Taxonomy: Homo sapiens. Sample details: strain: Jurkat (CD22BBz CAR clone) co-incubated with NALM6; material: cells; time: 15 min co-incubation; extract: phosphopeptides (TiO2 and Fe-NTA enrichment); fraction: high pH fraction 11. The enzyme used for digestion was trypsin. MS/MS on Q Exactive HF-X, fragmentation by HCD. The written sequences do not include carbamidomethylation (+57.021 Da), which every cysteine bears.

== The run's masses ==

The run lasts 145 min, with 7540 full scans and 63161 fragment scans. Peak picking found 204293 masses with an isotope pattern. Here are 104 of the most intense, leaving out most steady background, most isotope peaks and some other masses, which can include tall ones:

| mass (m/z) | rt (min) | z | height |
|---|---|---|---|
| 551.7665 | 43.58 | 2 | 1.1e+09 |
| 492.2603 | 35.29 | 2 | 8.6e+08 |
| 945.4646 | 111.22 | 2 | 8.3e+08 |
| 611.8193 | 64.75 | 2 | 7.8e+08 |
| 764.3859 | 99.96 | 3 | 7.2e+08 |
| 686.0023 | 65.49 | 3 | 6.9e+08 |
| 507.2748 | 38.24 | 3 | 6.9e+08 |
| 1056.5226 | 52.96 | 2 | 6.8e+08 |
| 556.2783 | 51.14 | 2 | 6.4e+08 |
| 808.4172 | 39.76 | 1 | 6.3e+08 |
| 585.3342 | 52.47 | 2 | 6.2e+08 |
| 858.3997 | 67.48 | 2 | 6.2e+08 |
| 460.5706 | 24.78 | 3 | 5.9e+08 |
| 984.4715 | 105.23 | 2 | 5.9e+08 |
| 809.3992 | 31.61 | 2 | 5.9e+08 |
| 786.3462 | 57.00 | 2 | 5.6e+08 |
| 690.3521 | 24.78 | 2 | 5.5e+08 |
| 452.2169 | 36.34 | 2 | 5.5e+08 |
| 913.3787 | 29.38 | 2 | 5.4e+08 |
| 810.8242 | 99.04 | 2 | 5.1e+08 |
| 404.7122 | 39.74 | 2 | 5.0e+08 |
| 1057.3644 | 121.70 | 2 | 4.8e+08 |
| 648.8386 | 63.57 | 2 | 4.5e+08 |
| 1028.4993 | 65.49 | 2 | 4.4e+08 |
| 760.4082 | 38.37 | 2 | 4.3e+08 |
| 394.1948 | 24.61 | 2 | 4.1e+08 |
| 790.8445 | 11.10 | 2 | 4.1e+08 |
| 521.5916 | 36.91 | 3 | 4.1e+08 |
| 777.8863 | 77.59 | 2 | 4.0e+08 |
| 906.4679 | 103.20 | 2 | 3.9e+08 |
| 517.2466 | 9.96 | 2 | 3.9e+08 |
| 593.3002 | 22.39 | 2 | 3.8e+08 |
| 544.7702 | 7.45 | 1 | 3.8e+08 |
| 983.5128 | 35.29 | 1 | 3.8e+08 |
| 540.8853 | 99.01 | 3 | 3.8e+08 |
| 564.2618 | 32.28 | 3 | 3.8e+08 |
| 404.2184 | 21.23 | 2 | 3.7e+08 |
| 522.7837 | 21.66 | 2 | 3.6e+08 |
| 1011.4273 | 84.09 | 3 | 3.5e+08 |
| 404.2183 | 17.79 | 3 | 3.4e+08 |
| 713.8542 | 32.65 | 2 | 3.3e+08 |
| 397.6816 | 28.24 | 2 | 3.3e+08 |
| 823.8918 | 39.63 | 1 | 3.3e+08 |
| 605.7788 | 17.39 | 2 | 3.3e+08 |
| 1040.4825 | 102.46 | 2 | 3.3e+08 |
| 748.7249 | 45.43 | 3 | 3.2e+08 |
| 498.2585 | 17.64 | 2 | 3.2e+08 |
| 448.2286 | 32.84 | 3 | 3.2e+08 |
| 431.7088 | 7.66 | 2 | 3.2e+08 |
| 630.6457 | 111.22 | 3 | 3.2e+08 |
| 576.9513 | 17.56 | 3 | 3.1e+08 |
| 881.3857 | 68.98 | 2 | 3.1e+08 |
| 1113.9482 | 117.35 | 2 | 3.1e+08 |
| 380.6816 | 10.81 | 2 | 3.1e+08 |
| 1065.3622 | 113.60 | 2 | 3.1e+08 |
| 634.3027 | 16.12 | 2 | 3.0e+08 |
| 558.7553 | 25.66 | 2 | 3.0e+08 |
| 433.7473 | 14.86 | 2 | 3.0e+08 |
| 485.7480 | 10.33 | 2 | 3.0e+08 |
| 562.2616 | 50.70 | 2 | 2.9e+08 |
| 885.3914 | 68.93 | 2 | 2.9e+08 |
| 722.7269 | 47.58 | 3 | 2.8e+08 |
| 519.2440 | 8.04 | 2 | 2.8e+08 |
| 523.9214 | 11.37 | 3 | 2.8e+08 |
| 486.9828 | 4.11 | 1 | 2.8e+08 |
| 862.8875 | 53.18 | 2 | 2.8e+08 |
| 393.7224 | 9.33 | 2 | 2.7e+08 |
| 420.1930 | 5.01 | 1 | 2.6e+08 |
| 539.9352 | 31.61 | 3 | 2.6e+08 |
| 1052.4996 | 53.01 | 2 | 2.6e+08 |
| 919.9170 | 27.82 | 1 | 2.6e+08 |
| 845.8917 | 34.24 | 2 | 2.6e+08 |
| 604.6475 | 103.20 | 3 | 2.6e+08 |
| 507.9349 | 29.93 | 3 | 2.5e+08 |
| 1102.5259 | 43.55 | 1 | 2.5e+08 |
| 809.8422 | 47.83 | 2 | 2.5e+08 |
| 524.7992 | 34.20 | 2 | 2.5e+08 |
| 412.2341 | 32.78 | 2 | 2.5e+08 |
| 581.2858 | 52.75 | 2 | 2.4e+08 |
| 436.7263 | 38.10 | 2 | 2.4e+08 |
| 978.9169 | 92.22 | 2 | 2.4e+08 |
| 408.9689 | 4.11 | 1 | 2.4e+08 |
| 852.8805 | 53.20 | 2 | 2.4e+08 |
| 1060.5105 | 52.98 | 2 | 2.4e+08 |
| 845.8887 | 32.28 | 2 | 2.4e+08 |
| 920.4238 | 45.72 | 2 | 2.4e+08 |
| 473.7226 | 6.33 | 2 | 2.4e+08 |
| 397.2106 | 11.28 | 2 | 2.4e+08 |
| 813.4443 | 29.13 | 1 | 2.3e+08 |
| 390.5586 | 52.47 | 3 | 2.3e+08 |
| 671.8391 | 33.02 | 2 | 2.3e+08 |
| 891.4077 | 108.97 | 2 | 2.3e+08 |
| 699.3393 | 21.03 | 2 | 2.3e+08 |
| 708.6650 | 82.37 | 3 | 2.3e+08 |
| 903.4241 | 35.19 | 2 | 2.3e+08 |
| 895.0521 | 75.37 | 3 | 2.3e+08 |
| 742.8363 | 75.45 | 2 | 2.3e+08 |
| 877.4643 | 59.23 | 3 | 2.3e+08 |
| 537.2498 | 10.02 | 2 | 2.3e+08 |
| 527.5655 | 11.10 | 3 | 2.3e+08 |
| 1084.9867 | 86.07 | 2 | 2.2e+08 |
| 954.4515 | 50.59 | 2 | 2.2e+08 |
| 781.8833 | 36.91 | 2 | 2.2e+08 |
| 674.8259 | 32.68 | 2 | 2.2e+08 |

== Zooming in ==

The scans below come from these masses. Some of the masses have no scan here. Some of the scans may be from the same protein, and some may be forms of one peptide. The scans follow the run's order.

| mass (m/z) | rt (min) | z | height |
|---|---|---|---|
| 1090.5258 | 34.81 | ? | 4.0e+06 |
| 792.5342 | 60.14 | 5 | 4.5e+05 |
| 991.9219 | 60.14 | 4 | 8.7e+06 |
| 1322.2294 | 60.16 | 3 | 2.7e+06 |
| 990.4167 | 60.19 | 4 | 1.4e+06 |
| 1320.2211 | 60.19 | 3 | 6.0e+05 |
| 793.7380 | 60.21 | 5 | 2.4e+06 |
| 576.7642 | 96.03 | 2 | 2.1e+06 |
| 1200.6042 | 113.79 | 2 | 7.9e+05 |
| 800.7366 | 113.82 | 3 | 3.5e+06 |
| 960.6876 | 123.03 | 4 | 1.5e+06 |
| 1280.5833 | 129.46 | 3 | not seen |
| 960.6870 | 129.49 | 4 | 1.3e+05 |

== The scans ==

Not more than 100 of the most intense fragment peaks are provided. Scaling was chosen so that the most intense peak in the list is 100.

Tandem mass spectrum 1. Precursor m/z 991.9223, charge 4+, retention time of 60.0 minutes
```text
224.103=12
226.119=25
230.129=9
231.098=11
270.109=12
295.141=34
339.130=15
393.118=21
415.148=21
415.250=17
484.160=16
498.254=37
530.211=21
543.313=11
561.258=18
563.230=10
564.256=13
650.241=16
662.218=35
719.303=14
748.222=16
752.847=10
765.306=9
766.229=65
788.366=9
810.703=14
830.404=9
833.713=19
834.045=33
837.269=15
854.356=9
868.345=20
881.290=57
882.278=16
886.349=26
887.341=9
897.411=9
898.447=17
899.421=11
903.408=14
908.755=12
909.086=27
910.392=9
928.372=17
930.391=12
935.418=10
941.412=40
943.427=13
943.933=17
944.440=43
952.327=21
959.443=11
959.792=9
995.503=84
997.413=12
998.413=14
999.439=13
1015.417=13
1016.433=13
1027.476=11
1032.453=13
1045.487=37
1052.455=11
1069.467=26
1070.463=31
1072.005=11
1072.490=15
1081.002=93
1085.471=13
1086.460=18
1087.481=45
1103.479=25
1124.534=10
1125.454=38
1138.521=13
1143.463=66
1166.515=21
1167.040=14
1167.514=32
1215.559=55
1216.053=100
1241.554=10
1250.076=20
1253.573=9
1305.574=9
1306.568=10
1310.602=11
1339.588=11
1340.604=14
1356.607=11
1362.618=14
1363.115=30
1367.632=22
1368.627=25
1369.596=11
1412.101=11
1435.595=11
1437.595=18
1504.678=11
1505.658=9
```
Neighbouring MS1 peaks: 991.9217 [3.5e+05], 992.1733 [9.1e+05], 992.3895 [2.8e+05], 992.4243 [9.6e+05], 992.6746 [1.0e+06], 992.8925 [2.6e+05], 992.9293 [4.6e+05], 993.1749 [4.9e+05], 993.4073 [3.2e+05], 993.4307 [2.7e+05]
Peptide: WAPHS[Phospho]PTASQPQS[Phospho]PGDPTSLEEHGGEEPPEEQPHR[Label:13C(6)] 98%
From: Isoform 4 of Microtubule cross-linking factor 1 (MTCL1, Q9Y4B5-4)
Explained peaks:
415.25 → y3 +PHR[Label:13C(6)]
543.31 → y4 +Q
898.45 → y7 +PEE
995.50 → y8 +P
498.25 → y8^2+
1124.53 → y9 +E
1253.57 → y10 +E
1310.60 → y11 +G
1367.63 → y12 +G
1504.68 → y13 +H
752.85 → y13^2+
1032.45 → y18^2+
1081.00 → y19^2+ +P
1138.52 → y20^2+ +D
1167.04 → y21^2+ +G
1215.56 → y22^2+ +P
810.70 → y22^3+
941.41 → y25^3+ +PQS[Phospho]
1070.46 → y29^3+
928.37 → b8
1015.42 → b9 +S
1143.46 → b10 +Q
1072.01 → y19-H2O^2+
1072.49 → y19-NH3^2+
1250.08 → y23-H3PO4^2+
1362.62 → y25-H3PO4^2+
1505.66 → y28-H3PO4^2+
561.26 → b5-H3PO4
830.40 → b8-H3PO4
1045.49 → b10-H3PO4
1125.45 → b10-H2O
563.23 → b10-H2O^2+
1437.60 → b13-H3PO4
719.30 → b13-H3PO4^2+
230.13 → a2
270.11 → int. PGD
393.12 → int. PQS[Phospho]
662.22 → int. PQS[Phospho]PGD
1216.05 → y22^2+ isotope
1363.12 → y25-H3PO4^2+ isotope
1368.63 → y12 isotope

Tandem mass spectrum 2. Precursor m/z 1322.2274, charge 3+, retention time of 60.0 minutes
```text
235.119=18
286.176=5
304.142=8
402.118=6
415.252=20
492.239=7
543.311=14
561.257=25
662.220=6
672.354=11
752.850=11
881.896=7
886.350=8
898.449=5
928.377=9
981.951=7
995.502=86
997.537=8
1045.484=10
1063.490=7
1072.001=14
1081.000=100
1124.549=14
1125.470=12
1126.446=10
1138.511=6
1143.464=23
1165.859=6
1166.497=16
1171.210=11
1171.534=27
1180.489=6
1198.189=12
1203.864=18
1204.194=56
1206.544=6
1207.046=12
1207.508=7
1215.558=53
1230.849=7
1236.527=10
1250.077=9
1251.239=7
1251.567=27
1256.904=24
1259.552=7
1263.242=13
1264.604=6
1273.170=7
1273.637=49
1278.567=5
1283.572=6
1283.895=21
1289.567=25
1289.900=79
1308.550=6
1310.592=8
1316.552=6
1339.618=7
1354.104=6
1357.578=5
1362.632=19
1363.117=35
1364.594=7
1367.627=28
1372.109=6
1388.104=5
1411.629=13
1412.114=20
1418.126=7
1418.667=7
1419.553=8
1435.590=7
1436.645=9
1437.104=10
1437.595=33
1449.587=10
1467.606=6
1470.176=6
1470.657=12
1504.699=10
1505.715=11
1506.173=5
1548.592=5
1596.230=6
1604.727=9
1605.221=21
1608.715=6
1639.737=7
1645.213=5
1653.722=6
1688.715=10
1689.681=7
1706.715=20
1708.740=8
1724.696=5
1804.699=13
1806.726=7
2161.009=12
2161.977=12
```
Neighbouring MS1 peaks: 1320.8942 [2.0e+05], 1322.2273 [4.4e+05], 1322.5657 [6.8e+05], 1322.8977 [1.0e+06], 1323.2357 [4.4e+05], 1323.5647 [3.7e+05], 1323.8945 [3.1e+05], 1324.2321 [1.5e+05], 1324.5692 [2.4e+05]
Same neutral mass as scan 1, at another charge and at about the same time. Recurring here: scan 1's y9, y11, y12, y13, y13^2+, y19^2+, y20^2+ and y22^2+.
Peptide: WAPHS[Phospho]PTASQPQS[Phospho]PGDPTSLEEHGGEEPPEEQPHR[Label:13C(6)] 99%
From: Isoform 4 of Microtubule cross-linking factor 1 (MTCL1, Q9Y4B5-4)
Explained peaks:
415.25 → y3 +PHR[Label:13C(6)]
543.31 → y4 +Q
672.35 → y5 +E
898.45 → y7 +PE
995.50 → y8 +P
1124.55 → y9 +E
1310.59 → y11 +GE
1367.63 → y12 +G
1504.70 → y13 +H
752.85 → y13^2+
881.90 → y15^2+ +EE
981.95 → y17^2+ +SL
2161.01 → y19 +PT
1081.00 → y19^2+
1138.51 → y20^2+ +D
1215.56 → y22^2+ +PG
1411.63 → y25^2+ +PQS[Phospho]
1653.72 → y30^2+
1236.53 → y33^3+ +PHS[Phospho]
492.24 → b4
928.38 → b8
1143.46 → b10 +SQ
1804.70 → b16
1072.00 → y19-H2O^2+
1206.54 → y22-H2O^2+
1207.05 → y22-NH3^2+
1250.08 → y23-H3PO4^2+
1362.63 → y25-H3PO4^2+
1470.18 → y27-H3PO4^2+
1604.73 → y30-H3PO4^2+
1645.21 → y30-NH3^2+
561.26 → b5-H3PO4
1045.48 → b10-H3PO4
1125.47 → b10-H2O
1126.45 → b10-NH3
1437.60 → b13-H3PO4
1706.72 → b16-H3PO4
1289.57 → precursor-H3PO4^3+
1316.55 → precursor-NH3^3+
235.12 → int. PH
402.12 → int. PHS[Phospho]
662.22 → int. PQS[Phospho]PGD
1289.90 → precursor-H3PO4^3+ isotope
1505.72 → y13 isotope
1605.22 → y30-H3PO4^2+ isotope

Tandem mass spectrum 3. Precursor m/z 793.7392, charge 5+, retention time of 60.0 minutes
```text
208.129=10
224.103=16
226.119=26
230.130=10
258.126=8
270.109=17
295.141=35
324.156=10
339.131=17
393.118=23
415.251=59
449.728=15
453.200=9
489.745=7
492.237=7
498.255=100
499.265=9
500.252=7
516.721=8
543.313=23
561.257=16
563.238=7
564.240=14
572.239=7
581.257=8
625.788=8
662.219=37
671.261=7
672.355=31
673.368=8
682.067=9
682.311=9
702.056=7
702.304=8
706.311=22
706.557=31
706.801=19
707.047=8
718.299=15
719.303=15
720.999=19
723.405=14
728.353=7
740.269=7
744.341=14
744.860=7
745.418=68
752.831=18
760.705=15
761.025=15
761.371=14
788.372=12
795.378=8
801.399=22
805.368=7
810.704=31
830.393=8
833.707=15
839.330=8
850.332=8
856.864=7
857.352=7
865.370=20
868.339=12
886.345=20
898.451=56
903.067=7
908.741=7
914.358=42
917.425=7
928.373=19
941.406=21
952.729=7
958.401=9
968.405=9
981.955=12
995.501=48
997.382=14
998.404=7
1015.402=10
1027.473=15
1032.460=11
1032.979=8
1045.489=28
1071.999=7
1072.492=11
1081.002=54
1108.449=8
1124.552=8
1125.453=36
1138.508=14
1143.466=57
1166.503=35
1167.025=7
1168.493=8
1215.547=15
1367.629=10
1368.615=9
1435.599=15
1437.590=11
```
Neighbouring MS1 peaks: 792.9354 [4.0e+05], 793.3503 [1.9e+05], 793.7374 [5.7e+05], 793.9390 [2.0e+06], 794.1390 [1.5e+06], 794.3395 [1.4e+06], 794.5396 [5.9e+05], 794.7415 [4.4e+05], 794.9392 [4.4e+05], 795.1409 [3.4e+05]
The same neutral mass as scan 1, at another charge and at about the same time. The peaks in common include scan 1's y12, y18^2+, y19^2+, y20^2+, y21^2+, y22^2+, y22^3+ and y25^3+.
Peptide: WAPHS[Phospho]PTASQPQS[Phospho]PGDPTSLEEHGGEEPPEEQPHR[Label:13C(6)] 98%
From: Isoform 4 of Microtubule cross-linking factor 1 (MTCL1, Q9Y4B5-4)
Explained peaks:
415.25 → y3 +PHR[Label:13C(6)]
208.13 → y3^2+
543.31 → y4 +Q
672.36 → y5 +E
801.40 → y6 +E
898.45 → y7 +P
449.73 → y7^2+
995.50 → y8 +P
498.26 → y8^2+
1124.55 → y9 +E
1367.63 → y12 +GGE
981.96 → y17^2+
1032.46 → y18^2+ +T
1081.00 → y19^2+ +P
721.00 → y19^3+
1138.51 → y20^2+ +D
1167.03 → y21^2+ +G
1215.55 → y22^2+ +P
810.70 → y22^3+
941.41 → y25^3+ +PQS[Phospho]
258.13 → b2 +WA
492.24 → b4 +PH
928.37 → b8
1015.40 → b9 +S
1143.47 → b10 +Q
572.24 → b10^2+
489.75 → y8-NH3^2+
744.34 → y13-NH3^2+
1072.00 → y19-H2O^2+
1072.49 → y19-NH3^2+
561.26 → b5-H3PO4
839.33 → b7-H2O
830.39 → b8-H3PO4
917.43 → b9-H3PO4
997.38 → b9-H2O
1045.49 → b10-H3PO4
1125.45 → b10-H2O
563.24 → b10-H2O^2+
1437.59 → b13-H3PO4
719.30 → b13-H3PO4^2+
230.13 → a2
226.12 → int. QP
270.11 → int. PGD
324.16 → int. EPP
393.12 → int. PQS[Phospho]
453.20 → int. EEPP
581.26 → int. PPEEQ
662.22 → int. PQS[Phospho]PGD
671.26 → int. PHS[Phospho]PTA

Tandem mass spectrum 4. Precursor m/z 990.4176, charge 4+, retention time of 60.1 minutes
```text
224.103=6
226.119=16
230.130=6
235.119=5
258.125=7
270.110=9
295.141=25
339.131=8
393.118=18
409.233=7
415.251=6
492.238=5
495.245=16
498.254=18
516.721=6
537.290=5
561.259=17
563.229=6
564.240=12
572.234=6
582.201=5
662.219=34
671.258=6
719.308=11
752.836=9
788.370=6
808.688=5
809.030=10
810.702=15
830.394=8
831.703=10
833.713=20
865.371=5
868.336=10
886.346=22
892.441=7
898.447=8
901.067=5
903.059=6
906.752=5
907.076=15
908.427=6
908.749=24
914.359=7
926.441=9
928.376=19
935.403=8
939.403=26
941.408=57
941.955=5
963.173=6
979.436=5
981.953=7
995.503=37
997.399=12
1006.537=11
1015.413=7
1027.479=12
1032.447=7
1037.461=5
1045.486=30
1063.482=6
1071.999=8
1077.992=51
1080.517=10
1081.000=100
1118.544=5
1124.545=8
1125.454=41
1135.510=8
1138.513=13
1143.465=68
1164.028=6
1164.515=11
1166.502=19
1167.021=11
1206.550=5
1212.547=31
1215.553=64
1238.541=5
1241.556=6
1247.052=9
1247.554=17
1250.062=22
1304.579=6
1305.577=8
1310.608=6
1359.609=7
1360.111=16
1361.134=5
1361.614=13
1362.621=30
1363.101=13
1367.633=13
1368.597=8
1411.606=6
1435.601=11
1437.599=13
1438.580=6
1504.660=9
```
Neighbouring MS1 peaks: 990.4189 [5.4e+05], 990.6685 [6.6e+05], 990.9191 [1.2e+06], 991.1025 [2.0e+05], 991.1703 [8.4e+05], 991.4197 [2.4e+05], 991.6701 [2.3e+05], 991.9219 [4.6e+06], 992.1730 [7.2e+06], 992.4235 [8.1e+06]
Against scan 3, this peptide measures about 6.02 Da lighter. Recurring here: that scan's b2, b4, b8, b9, b10 and b10^2+. Shifted by that mass, divided by the ion's charge: scan 3's y3 to 409.23, y4 to 537.29, y7 to 892.44, y8^2+ to 495.25, y9 to 1118.54.
Peptide: WAPHS[Phospho]PTASQPQS[Phospho]PGDPTSLEEHGGEEPPEEQPHR 95%
From: Isoform 4 of Microtubule cross-linking factor 1 (MTCL1, Q9Y4B5-4)
Explained peaks:
409.23 → y3 +PHR
537.29 → y4 +Q
892.44 → y7 +PEE
495.25 → y8^2+ +P
1118.54 → y9 +E
1247.55 → y10 +E
1304.58 → y11 +G
1361.61 → y12 +G
1077.99 → y19^2+
1135.51 → y20^2+ +D
1164.03 → y21^2+ +G
1212.55 → y22^2+ +P
808.69 → y22^3+
939.40 → y25^3+ +PQS[Phospho]
258.13 → b2 +WA
492.24 → b4 +PH
928.38 → b8
1015.41 → b9 +S
1143.47 → b10 +Q
572.23 → b10^2+
1368.60 → b12 +PQ
1247.05 → y23-H3PO4^2+
1359.61 → y25-H3PO4^2+
561.26 → b5-H3PO4
830.39 → b8-H3PO4
997.40 → b9-H2O
1045.49 → b10-H3PO4
1125.45 → b10-H2O
563.23 → b10-H2O^2+
1437.60 → b13-H3PO4
719.31 → b13-H3PO4^2+
230.13 → a2
270.11 → int. PGD
393.12 → int. PQS[Phospho]
662.22 → int. PQS[Phospho]PGD
671.26 → int. PHS[Phospho]PTA
1305.58 → y11 isotope
1360.11 → y25-H3PO4^2+ isotope

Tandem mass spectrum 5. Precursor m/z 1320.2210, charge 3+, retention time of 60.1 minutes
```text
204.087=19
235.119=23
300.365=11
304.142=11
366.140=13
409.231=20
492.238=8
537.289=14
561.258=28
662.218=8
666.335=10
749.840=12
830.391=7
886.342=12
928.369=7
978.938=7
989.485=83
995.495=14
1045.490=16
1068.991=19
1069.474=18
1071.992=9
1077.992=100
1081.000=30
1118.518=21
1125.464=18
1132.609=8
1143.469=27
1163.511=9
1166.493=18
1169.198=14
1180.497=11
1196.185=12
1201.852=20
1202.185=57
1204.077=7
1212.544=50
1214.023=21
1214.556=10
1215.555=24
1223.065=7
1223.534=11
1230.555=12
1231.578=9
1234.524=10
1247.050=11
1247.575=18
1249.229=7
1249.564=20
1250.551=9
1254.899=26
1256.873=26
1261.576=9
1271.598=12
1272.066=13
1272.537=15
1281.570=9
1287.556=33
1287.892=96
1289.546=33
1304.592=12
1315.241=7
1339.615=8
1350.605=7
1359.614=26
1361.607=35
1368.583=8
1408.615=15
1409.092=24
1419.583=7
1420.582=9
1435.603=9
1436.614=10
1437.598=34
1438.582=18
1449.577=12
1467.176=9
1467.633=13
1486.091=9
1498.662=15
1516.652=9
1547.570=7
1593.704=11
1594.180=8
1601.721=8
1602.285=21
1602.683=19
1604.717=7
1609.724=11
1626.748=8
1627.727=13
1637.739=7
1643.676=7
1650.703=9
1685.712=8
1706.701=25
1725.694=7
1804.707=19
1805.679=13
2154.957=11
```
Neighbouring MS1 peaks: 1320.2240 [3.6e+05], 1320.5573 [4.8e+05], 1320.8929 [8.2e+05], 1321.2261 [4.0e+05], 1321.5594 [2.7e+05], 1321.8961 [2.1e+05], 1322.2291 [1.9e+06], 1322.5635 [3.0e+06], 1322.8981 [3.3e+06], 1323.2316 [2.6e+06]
The same neutral mass as scan 4, at another charge and at about the same time. Shared peaks include that scan's b12, y3, y4, y10, y11, y12, y19^2+ and y22^2+.
Peptide: WAPHS[Phospho]PTASQPQS[Phospho]PGDPTSLEEHGGEEPPEEQPHR 99%
From: Isoform 4 of Microtubule cross-linking factor 1 (MTCL1, Q9Y4B5-4)
Explained peaks:
409.23 → y3 +PHR
537.29 → y4 +Q
666.34 → y5 +E
989.49 → y8 +PPE
1118.52 → y9 +E
1247.58 → y10 +E
1304.59 → y11 +G
1361.61 → y12 +G
1498.66 → y13 +H
749.84 → y13^2+
1627.73 → y14 +E
978.94 → y17^2+ +SLE
2154.96 → y19 +PT
1077.99 → y19^2+
1212.54 → y22^2+ +PGD
1408.62 → y25^2+ +PQS[Phospho]
1650.70 → y30^2+
1234.52 → y33^3+ +PHS[Phospho]
492.24 → b4
928.37 → b8
1143.47 → b10 +SQ
1368.58 → b12 +PQ
1804.71 → b16
1166.49 → b21^2+
1230.56 → y10-NH3
1609.72 → y14-H2O
1068.99 → y19-H2O^2+
1069.47 → y19-NH3^2+
1247.05 → y23-H3PO4^2+
1359.61 → y25-H3PO4^2+
1467.18 → y27-H3PO4^2+
1601.72 → y30-H3PO4^2+
1725.69 → y31-NH3^2+
561.26 → b5-H3PO4
830.39 → b8-H3PO4
1045.49 → b10-H3PO4
1125.46 → b10-H2O
1437.60 → b13-H3PO4
1706.70 → b16-H3PO4
1250.55 → b23-H3PO4^2+
1436.61 → b27-H3PO4^2+
1287.56 → precursor-H3PO4^3+
235.12 → int. PH
662.22 → int. PQS[Phospho]PGD
1287.89 → precursor-H3PO4^3+ isotope

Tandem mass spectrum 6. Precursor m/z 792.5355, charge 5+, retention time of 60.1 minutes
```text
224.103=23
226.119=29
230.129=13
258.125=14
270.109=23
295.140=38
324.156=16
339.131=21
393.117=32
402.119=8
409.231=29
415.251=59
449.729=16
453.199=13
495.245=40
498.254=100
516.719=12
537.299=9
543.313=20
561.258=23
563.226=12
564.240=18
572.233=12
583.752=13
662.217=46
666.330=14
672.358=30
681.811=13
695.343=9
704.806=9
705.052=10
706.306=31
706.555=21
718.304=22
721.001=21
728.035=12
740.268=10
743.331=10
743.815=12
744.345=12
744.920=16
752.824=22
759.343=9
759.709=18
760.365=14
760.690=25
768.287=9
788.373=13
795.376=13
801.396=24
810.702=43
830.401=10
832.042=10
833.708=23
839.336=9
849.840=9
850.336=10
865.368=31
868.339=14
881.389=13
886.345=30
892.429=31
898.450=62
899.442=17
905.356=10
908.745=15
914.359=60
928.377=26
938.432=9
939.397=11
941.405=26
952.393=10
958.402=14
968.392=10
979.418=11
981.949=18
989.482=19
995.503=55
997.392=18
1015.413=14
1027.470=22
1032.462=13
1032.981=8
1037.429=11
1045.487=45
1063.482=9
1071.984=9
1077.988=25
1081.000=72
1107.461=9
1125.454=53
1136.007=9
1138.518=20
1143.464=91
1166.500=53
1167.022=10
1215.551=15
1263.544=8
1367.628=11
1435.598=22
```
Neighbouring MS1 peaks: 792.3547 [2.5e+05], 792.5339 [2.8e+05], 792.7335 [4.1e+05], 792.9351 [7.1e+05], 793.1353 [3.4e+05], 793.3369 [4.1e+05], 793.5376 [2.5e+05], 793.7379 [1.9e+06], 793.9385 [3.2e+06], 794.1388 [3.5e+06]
Same neutral mass as scan 5, at another charge and at about the same time. Recurring here: scan 5's b8, b10, y3, y4, y5, y8 and y19^2+.
Peptide: WAPHS[Phospho]PTASQPQS[Phospho]PGDPTSLEEHGGEEPPEEQPHR 85%
From: Isoform 4 of Microtubule cross-linking factor 1 (MTCL1, Q9Y4B5-4)
Explained peaks:
409.23 → y3 +PHR
537.30 → y4 +Q
666.33 → y5 +E
795.38 → y6 +E
892.43 → y7 +P
989.48 → y8 +P
495.25 → y8^2+
1077.99 → y19^2+
939.40 → y25^3+
258.13 → b2 +WA
928.38 → b8
1015.41 → b9 +S
1143.46 → b10 +Q
572.23 → b10^2+
768.29 → b13^2+ +PQS[Phospho]
561.26 → b5-H3PO4
839.34 → b7-H2O
830.40 → b8-H3PO4
997.39 → b9-H2O
1045.49 → b10-H3PO4
1125.45 → b10-H2O
563.23 → b10-H2O^2+
230.13 → a2
270.11 → int. PGD
324.16 → int. EPP
393.12 → int. PQS[Phospho]
402.12 → int. PHS[Phospho]
453.20 → int. EEPP
662.22 → int. PQS[Phospho]PGD

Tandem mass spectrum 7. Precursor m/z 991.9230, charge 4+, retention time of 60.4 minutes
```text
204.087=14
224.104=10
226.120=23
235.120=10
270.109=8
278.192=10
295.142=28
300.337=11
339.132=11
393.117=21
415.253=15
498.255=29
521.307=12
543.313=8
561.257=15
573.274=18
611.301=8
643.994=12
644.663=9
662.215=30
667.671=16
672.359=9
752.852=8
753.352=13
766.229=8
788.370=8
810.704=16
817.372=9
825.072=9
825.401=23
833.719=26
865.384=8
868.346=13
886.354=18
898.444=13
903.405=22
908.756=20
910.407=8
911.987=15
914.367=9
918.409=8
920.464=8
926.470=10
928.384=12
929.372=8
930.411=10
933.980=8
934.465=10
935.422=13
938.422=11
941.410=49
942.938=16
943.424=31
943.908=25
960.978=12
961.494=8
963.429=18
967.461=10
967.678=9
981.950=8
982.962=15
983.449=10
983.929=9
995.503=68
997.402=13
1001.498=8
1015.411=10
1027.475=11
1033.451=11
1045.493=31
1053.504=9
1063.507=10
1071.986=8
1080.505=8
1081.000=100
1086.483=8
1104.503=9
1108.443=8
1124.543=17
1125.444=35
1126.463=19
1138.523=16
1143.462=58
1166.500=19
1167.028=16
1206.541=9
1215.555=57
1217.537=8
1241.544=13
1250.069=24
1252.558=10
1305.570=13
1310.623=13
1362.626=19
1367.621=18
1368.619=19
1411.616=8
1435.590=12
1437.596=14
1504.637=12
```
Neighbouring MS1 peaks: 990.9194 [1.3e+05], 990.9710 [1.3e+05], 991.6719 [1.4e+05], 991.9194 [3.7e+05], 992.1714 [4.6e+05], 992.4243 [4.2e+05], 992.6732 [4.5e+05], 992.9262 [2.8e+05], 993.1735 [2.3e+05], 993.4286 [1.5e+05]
The same neutral mass as scan 2, at another charge and at about the same time. The peaks in common include that scan's y9, y12, y13^2+, y17^2+, y19^2+, y20^2+, y22^2+ and y25^2+.
Peptide: WAPHS[Phospho]PTASQPQS[Phospho]PGDPTSLEEHGGEEPPEEQPHR[Label:13C(6)] 95%
From: Isoform 4 of Microtubule cross-linking factor 1 (MTCL1, Q9Y4B5-4)
Explained peaks:
415.25 → y3 +PHR[Label:13C(6)]
543.31 → y4 +Q
672.36 → y5 +E
898.44 → y7 +PE
995.50 → y8 +P
498.26 → y8^2+
1124.54 → y9 +E
1310.62 → y11 +GE
1367.62 → y12 +G
752.85 → y13^2+ +H
817.37 → y14^2+ +E
938.42 → y16^2+ +LE
981.95 → y17^2+ +S
1081.00 → y19^2+ +PT
1138.52 → y20^2+ +D
1167.03 → y21^2+ +G
1215.56 → y22^2+ +P
810.70 → y22^3+
1411.62 → y25^2+ +PQS[Phospho]
941.41 → y25^3+
928.38 → b8
1015.41 → b9 +S
1143.46 → b10 +Q
1071.99 → y19-H2O^2+
1206.54 → y22-H2O^2+
1250.07 → y23-H3PO4^2+
1362.63 → y25-H3PO4^2+
561.26 → b5-H3PO4
997.40 → b9-H2O
1045.49 → b10-H3PO4
1125.44 → b10-H2O
1437.60 → b13-H3PO4
226.12 → int. QP
235.12 → int. PH
270.11 → int. PGD
393.12 → int. PQS[Phospho]
753.35 → y13^2+ isotope
1368.62 → y12 isotope

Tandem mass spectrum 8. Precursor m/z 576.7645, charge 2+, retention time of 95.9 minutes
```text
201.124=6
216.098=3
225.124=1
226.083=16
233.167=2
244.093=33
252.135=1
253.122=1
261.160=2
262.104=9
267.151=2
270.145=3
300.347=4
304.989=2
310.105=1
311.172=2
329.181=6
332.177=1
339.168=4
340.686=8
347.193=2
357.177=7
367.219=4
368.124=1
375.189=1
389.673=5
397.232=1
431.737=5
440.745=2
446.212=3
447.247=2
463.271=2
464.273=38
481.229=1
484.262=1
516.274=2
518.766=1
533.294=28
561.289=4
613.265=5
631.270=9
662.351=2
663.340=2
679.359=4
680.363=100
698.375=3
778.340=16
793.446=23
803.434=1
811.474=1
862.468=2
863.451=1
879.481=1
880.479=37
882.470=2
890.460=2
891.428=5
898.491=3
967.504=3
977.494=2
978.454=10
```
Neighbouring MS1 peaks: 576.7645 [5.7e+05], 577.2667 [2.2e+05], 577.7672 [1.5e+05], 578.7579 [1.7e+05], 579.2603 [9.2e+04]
Peptide: SSSIRT[Phospho]HER 85%; alternatively SSSIT[Phospho]RHER 10%
The order of two neighbouring residues is in doubt.
From: Zinc finger protein 490 (ZNF490, Q9ULM2)
Explained peaks under the best match:
778.34 → y5
389.67 → y5^2+
891.43 → y6 +I
446.21 → y6^2+
978.45 → y7 +S
262.10 → b3 +SSS
375.19 → b4 +I
680.36 → y5-H3PO4
340.69 → y5-H3PO4^2+
793.45 → y6-H3PO4
880.48 → y7-H3PO4
440.75 → y7-H3PO4^2+
967.50 → y8-H3PO4
484.26 → y8-H3PO4^2+
244.09 → b3-H2O
357.18 → b4-H2O
347.19 → a4
201.12 → int. SI

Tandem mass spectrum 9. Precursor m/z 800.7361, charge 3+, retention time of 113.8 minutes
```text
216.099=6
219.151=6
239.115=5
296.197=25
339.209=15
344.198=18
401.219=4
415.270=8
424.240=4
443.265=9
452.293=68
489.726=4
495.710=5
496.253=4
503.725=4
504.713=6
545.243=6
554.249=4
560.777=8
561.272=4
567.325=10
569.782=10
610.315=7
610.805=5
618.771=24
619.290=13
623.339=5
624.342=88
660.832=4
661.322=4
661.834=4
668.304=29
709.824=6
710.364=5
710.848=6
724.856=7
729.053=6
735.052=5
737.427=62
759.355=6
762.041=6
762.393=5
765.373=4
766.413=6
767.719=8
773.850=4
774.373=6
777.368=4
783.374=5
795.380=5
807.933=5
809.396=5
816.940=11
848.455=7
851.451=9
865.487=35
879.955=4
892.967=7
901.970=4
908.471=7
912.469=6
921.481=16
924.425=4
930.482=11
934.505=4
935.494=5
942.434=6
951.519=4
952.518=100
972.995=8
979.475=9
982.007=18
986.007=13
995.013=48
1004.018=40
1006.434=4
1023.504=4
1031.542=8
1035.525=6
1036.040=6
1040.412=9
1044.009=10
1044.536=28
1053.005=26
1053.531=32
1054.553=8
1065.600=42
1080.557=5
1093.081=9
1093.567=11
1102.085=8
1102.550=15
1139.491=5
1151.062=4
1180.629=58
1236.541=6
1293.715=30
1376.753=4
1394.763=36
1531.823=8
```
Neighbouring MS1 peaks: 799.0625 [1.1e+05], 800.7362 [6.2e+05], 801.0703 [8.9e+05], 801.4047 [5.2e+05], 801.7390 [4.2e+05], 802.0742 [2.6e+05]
Peptide: VPVFGTS[Phospho]THTLDISQLGDLGTR[Label:13C(6)] 80%; alternatively VPVFGT[Phospho]STHTLDISQLGDLGTR[Label:13C(6)] 10%; alternatively VPVFGTST[Phospho]HTLDISQLGDLGTR[Label:13C(6)] 5%
The site of the modification is ambiguous.
From: Protein EFR3 homolog A (EFR3A, Q14156)
Explained peaks under the best match:
339.21 → y3 +GTR[Label:13C(6)]
452.29 → y4 +L
567.33 → y5 +D
624.34 → y6 +G
737.43 → y7 +L
865.49 → y8 +Q
952.52 → y9 +S
1065.60 → y10 +I
1180.63 → y11 +D
1293.72 → y12 +L
1394.76 → y13 +T
1531.82 → y14 +H
766.41 → y14^2+
816.94 → y15^2+ +T
979.48 → y18^2+ +GTS[Phospho]
1053.01 → y19^2+ +F
1102.55 → y20^2+ +V
1151.06 → y21^2+ +P
767.72 → y21^3+
296.20 → b3 +VPV
443.27 → b4 +F
1006.43 → b9
503.73 → b9^2+
554.25 → b10^2+ +T
668.30 → b12^2+ +LD
848.46 → y8-NH3
424.24 → y8-H2O^2+
934.51 → y9-H2O
935.49 → y9-NH3
1376.75 → y13-H2O
807.93 → y15-H2O^2+
851.45 → y16-H3PO4^2+
901.97 → y17-H3PO4^2+
930.48 → y18-H3PO4^2+
1004.02 → y19-H3PO4^2+
1044.01 → y19-H2O^2+
1102.09 → y21-H3PO4^2+
908.47 → b9-H3PO4
545.24 → b10-H2O^2+
759.36 → b14-H2O^2+
415.27 → a4
216.10 → int. SQ
239.12 → int. TH
344.20 → int. PVF
401.22 → int. PVFG

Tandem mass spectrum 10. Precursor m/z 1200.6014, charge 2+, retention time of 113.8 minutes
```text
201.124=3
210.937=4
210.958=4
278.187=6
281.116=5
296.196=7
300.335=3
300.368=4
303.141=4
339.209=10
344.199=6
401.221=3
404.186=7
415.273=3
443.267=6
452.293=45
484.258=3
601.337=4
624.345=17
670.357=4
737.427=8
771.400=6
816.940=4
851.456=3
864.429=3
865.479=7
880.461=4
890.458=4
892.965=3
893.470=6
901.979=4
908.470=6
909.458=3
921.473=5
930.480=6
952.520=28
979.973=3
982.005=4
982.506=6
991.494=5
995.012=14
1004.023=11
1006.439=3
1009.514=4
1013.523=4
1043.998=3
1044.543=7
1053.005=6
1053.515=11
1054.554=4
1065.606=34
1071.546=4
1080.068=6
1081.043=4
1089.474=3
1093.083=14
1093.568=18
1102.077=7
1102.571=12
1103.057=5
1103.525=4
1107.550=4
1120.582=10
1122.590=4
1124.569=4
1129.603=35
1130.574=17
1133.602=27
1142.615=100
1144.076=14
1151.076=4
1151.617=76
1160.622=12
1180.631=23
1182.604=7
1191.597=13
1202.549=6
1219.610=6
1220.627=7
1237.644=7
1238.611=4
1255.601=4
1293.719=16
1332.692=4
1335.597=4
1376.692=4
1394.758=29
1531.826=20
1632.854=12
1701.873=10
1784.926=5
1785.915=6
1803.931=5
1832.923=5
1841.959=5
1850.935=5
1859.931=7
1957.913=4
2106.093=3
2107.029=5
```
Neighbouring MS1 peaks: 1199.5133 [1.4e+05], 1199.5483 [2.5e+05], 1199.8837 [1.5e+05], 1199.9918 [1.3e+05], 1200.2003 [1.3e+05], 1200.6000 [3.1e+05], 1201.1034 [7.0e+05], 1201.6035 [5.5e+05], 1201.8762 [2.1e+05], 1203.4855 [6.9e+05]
Peptide: VPVFGTS[Phospho]THTLDISQLGDLGTR[Label:13C(6)] 99%
From: Protein EFR3 homolog A (EFR3A, Q14156)
Explained peaks:
339.21 → y3 +GTR[Label:13C(6)]
452.29 → y4 +L
624.35 → y6 +GD
737.43 → y7 +L
865.48 → y8 +Q
952.52 → y9 +S
1065.61 → y10 +I
1180.63 → y11 +D
1293.72 → y12 +L
1394.76 → y13 +T
1531.83 → y14 +H
1632.85 → y15 +T
816.94 → y15^2+
1957.91 → y18 +GTS[Phospho]
1053.01 → y19^2+ +F
1151.08 → y21^2+ +PV
296.20 → b3 +VPV
443.27 → b4 +F
601.34 → b6 +GT
1006.44 → b9 +S[Phospho]TH
1335.60 → b12 +TLD
1701.87 → y16-H3PO4
851.46 → y16-H3PO4^2+
901.98 → y17-H3PO4^2+
1859.93 → y18-H3PO4
930.48 → y18-H3PO4^2+
1004.02 → y19-H3PO4^2+
1044.00 → y19-H2O^2+
2106.09 → y20-H3PO4
1102.08 → y21-H3PO4^2+
278.19 → b3-H2O
670.36 → b7-H3PO4
771.40 → b8-H3PO4
908.47 → b9-H3PO4
1009.51 → b10-H3PO4
1089.47 → b10-H2O
1122.59 → b11-H3PO4
1202.55 → b11-H2O
1237.64 → b12-H3PO4
1850.94 → b18-H3PO4
982.51 → b19-H3PO4^2+
415.27 → a4
1151.62 → precursor-H3PO4^2+
1191.60 → precursor-H2O^2+
201.12 → int. IS
344.20 → int. PVF
401.22 → int. PVFG
1053.52 → y19^2+ isotope
1102.57 → y21-H3PO4^2+ isotope

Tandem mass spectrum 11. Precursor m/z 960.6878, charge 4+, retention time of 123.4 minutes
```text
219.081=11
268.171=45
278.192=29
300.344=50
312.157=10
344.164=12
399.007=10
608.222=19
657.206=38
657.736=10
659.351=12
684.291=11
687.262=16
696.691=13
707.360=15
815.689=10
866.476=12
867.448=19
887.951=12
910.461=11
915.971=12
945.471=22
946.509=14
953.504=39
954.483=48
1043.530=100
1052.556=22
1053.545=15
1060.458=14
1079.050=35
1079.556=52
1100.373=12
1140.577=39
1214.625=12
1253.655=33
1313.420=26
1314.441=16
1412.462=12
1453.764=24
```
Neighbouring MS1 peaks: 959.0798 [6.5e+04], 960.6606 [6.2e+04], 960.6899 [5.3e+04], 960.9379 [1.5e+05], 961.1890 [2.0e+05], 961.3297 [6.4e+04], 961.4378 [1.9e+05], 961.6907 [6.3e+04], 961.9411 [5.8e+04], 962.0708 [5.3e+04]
Peptide: ADS[Phospho]PHVSGS[Phospho]EADVASLAPVDSSFSLLSVSHALYDSR[Label:13C(6)] 50%; alternatively ADS[Phospho]PHVS[Phospho]GSEADVASLAPVDSSFSLLSVSHALYDSR[Label:13C(6)] 35%; alternatively ADSPHVS[Phospho]GS[Phospho]EADVASLAPVDSSFSLLSVSHALYDSR[Label:13C(6)] 5%
The site of the modification is ambiguous.
From: GATOR2 complex protein WDR24 (WDR24, Q96S15)
Explained peaks under the best match:
268.17 → y2 +SR[Label:13C(6)]
659.35 → y5 +LYD
867.45 → y7 +HA
954.48 → y8 +S
1053.55 → y9 +V
1140.58 → y10 +S
1253.66 → y11 +L
1453.76 → y13 +SL
887.95 → y16^2+ +SSF
945.47 → y17^2+ +D
1043.53 → y19^2+ +PV
1079.05 → y20^2+ +A
1214.63 → y23^2+ +ASL
687.26 → b6
1313.42 → b12
657.21 → b12^2+
1412.46 → b13 +V
608.22 → b12-H3PO4^2+
312.16 → int. PVD
1079.56 → y20^2+ isotope

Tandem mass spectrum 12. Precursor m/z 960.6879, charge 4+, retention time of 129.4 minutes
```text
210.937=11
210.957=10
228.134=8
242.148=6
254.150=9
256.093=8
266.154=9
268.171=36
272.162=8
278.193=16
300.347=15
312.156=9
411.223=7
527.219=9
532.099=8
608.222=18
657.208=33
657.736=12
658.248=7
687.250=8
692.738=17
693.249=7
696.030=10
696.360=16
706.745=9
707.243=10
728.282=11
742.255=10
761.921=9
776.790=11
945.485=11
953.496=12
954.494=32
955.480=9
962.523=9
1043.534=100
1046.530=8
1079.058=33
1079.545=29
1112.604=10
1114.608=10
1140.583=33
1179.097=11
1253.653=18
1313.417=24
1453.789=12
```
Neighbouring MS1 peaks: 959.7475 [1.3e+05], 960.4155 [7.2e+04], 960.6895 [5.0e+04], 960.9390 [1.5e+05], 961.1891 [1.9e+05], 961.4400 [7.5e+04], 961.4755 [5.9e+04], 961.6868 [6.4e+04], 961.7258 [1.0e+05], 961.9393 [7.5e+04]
Peptide: ADS[Phospho]PHVSGS[Phospho]EADVASLAPVDSSFSLLSVSHALYDSR[Label:13C(6)] 55%; alternatively ADS[Phospho]PHVS[Phospho]GSEADVASLAPVDSSFSLLSVSHALYDSR[Label:13C(6)] 35%
The site of the modification is ambiguous.
From: GATOR2 complex protein WDR24 (WDR24, Q96S15)
Explained peaks under the best match:
268.17 → y2 +SR[Label:13C(6)]
1140.58 → y10
1253.65 → y11 +L
1453.79 → y13 +SL
945.49 → y17^2+
1043.53 → y19^2+ +PV
696.03 → y19^3+
1079.06 → y20^2+ +A
1179.10 → y22^2+ +SL
687.25 → b6
1313.42 → b12
657.21 → b12^2+
706.75 → b13^2+ +V
742.26 → b14^2+ +A
256.09 → b3-H3PO4
608.22 → b12-H3PO4^2+
254.15 → int. ASL-H2O
272.16 → int. ASL
312.16 → int. PVD
696.36 → y19^3+ isotope
707.24 → b13^2+ isotope

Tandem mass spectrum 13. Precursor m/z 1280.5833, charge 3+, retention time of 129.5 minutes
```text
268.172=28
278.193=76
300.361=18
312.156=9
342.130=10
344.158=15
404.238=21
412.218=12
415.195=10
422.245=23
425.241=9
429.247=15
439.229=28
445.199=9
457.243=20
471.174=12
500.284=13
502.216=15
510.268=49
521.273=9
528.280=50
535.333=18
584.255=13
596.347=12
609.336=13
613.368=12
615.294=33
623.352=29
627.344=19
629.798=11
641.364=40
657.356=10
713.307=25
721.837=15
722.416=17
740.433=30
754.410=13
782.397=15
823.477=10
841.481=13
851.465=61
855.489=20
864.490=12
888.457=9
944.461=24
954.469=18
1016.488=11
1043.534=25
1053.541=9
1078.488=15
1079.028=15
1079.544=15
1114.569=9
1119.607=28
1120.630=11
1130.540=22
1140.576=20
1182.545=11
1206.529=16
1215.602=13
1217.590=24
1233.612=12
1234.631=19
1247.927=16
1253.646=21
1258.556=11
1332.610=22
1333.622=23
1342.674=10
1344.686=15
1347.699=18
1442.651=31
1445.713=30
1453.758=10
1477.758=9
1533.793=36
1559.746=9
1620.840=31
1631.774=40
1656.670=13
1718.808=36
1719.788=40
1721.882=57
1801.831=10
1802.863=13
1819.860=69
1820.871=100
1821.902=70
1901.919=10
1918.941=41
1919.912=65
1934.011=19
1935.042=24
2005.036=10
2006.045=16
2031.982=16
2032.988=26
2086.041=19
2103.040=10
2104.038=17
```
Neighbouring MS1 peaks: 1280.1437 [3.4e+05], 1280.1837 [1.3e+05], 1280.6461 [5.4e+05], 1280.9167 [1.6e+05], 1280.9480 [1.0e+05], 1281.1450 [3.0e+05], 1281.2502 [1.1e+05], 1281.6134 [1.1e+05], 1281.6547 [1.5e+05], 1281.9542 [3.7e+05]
Peptide: ADS[Phospho]PHVS[Phospho]GSEADVASLAPVDSSFSLLSVSHALYDSR[Label:13C(6)] 35%; alternatively ADS[Phospho]PHVSGS[Phospho]EADVASLAPVDSSFSLLSVSHALYDSR[Label:13C(6)] 10%; alternatively ADS[Phospho]PHVSGSEADVAS[Phospho]LAPVDSSFSLLSVSHALYDSR[Label:13C(6)] 5%
The site of the modification is ambiguous.
From: GATOR2 complex protein WDR24 (WDR24, Q96S15), if the peptide is right
Explained peaks under the best match:
268.17 → y2 +SR[Label:13C(6)]
954.47 → y8
1053.54 → y9 +V
1140.58 → y10 +S
1253.65 → y11 +L
627.34 → y11^2+
1453.76 → y13 +SL
2086.04 → y19
1043.53 → y19^2+
1656.67 → b17-H3PO4
1247.93 → precursor-H3PO4^3+

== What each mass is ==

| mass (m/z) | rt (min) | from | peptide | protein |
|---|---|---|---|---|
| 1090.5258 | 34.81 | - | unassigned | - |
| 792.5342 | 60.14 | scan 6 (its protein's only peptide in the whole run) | WAPHS[Phospho]PTASQPQS[Phospho]PGDPTSLEEHGGEEPPEEQPHR | MTCL1 (rests on one peptide) |
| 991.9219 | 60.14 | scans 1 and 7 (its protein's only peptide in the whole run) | WAPHS[Phospho]PTASQPQS[Phospho]PGDPTSLEEHGGEEPPEEQPHR[Label:13C(6)] | MTCL1 (rests on one peptide) |
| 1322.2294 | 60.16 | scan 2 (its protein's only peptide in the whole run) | WAPHS[Phospho]PTASQPQS[Phospho]PGDPTSLEEHGGEEPPEEQPHR[Label:13C(6)] | MTCL1 (rests on one peptide) |
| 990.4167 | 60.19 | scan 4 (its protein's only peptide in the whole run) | WAPHS[Phospho]PTASQPQS[Phospho]PGDPTSLEEHGGEEPPEEQPHR | MTCL1 (rests on one peptide) |
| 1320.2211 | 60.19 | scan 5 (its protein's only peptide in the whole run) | WAPHS[Phospho]PTASQPQS[Phospho]PGDPTSLEEHGGEEPPEEQPHR | MTCL1 (rests on one peptide) |
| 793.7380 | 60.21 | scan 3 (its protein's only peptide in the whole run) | WAPHS[Phospho]PTASQPQS[Phospho]PGDPTSLEEHGGEEPPEEQPHR[Label:13C(6)] | MTCL1 (rests on one peptide) |
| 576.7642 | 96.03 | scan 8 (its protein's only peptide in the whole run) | SSSIRT[Phospho]HER | ZNF490 (rests on one peptide) |
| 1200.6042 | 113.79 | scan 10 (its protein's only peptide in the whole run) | VPVFGTS[Phospho]THTLDISQLGDLGTR[Label:13C(6)] | EFR3A (rests on one peptide) |
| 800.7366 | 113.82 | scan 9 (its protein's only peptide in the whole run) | VPVFGTS[Phospho]THTLDISQLGDLGTR[Label:13C(6)] (site uncertain) | EFR3A (rests on one peptide) |
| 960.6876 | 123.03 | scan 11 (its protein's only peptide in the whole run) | ADS[Phospho]PHVSGS[Phospho]EADVASLAPVDSSFSLLSVSHALYDSR[Label:13C(6)] (site uncertain) | WDR24 (rests on one peptide) |
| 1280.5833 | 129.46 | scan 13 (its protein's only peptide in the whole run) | ADS[Phospho]PHVS[Phospho]GSEADVASLAPVDSSFSLLSVSHALYDSR[Label:13C(6)] (only a guess) | WDR24, if the peptide is right (rests on one peptide) |
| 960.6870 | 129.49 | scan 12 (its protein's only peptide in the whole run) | ADS[Phospho]PHVSGS[Phospho]EADVASLAPVDSSFSLLSVSHALYDSR[Label:13C(6)] (site uncertain) | WDR24 (rests on one peptide) |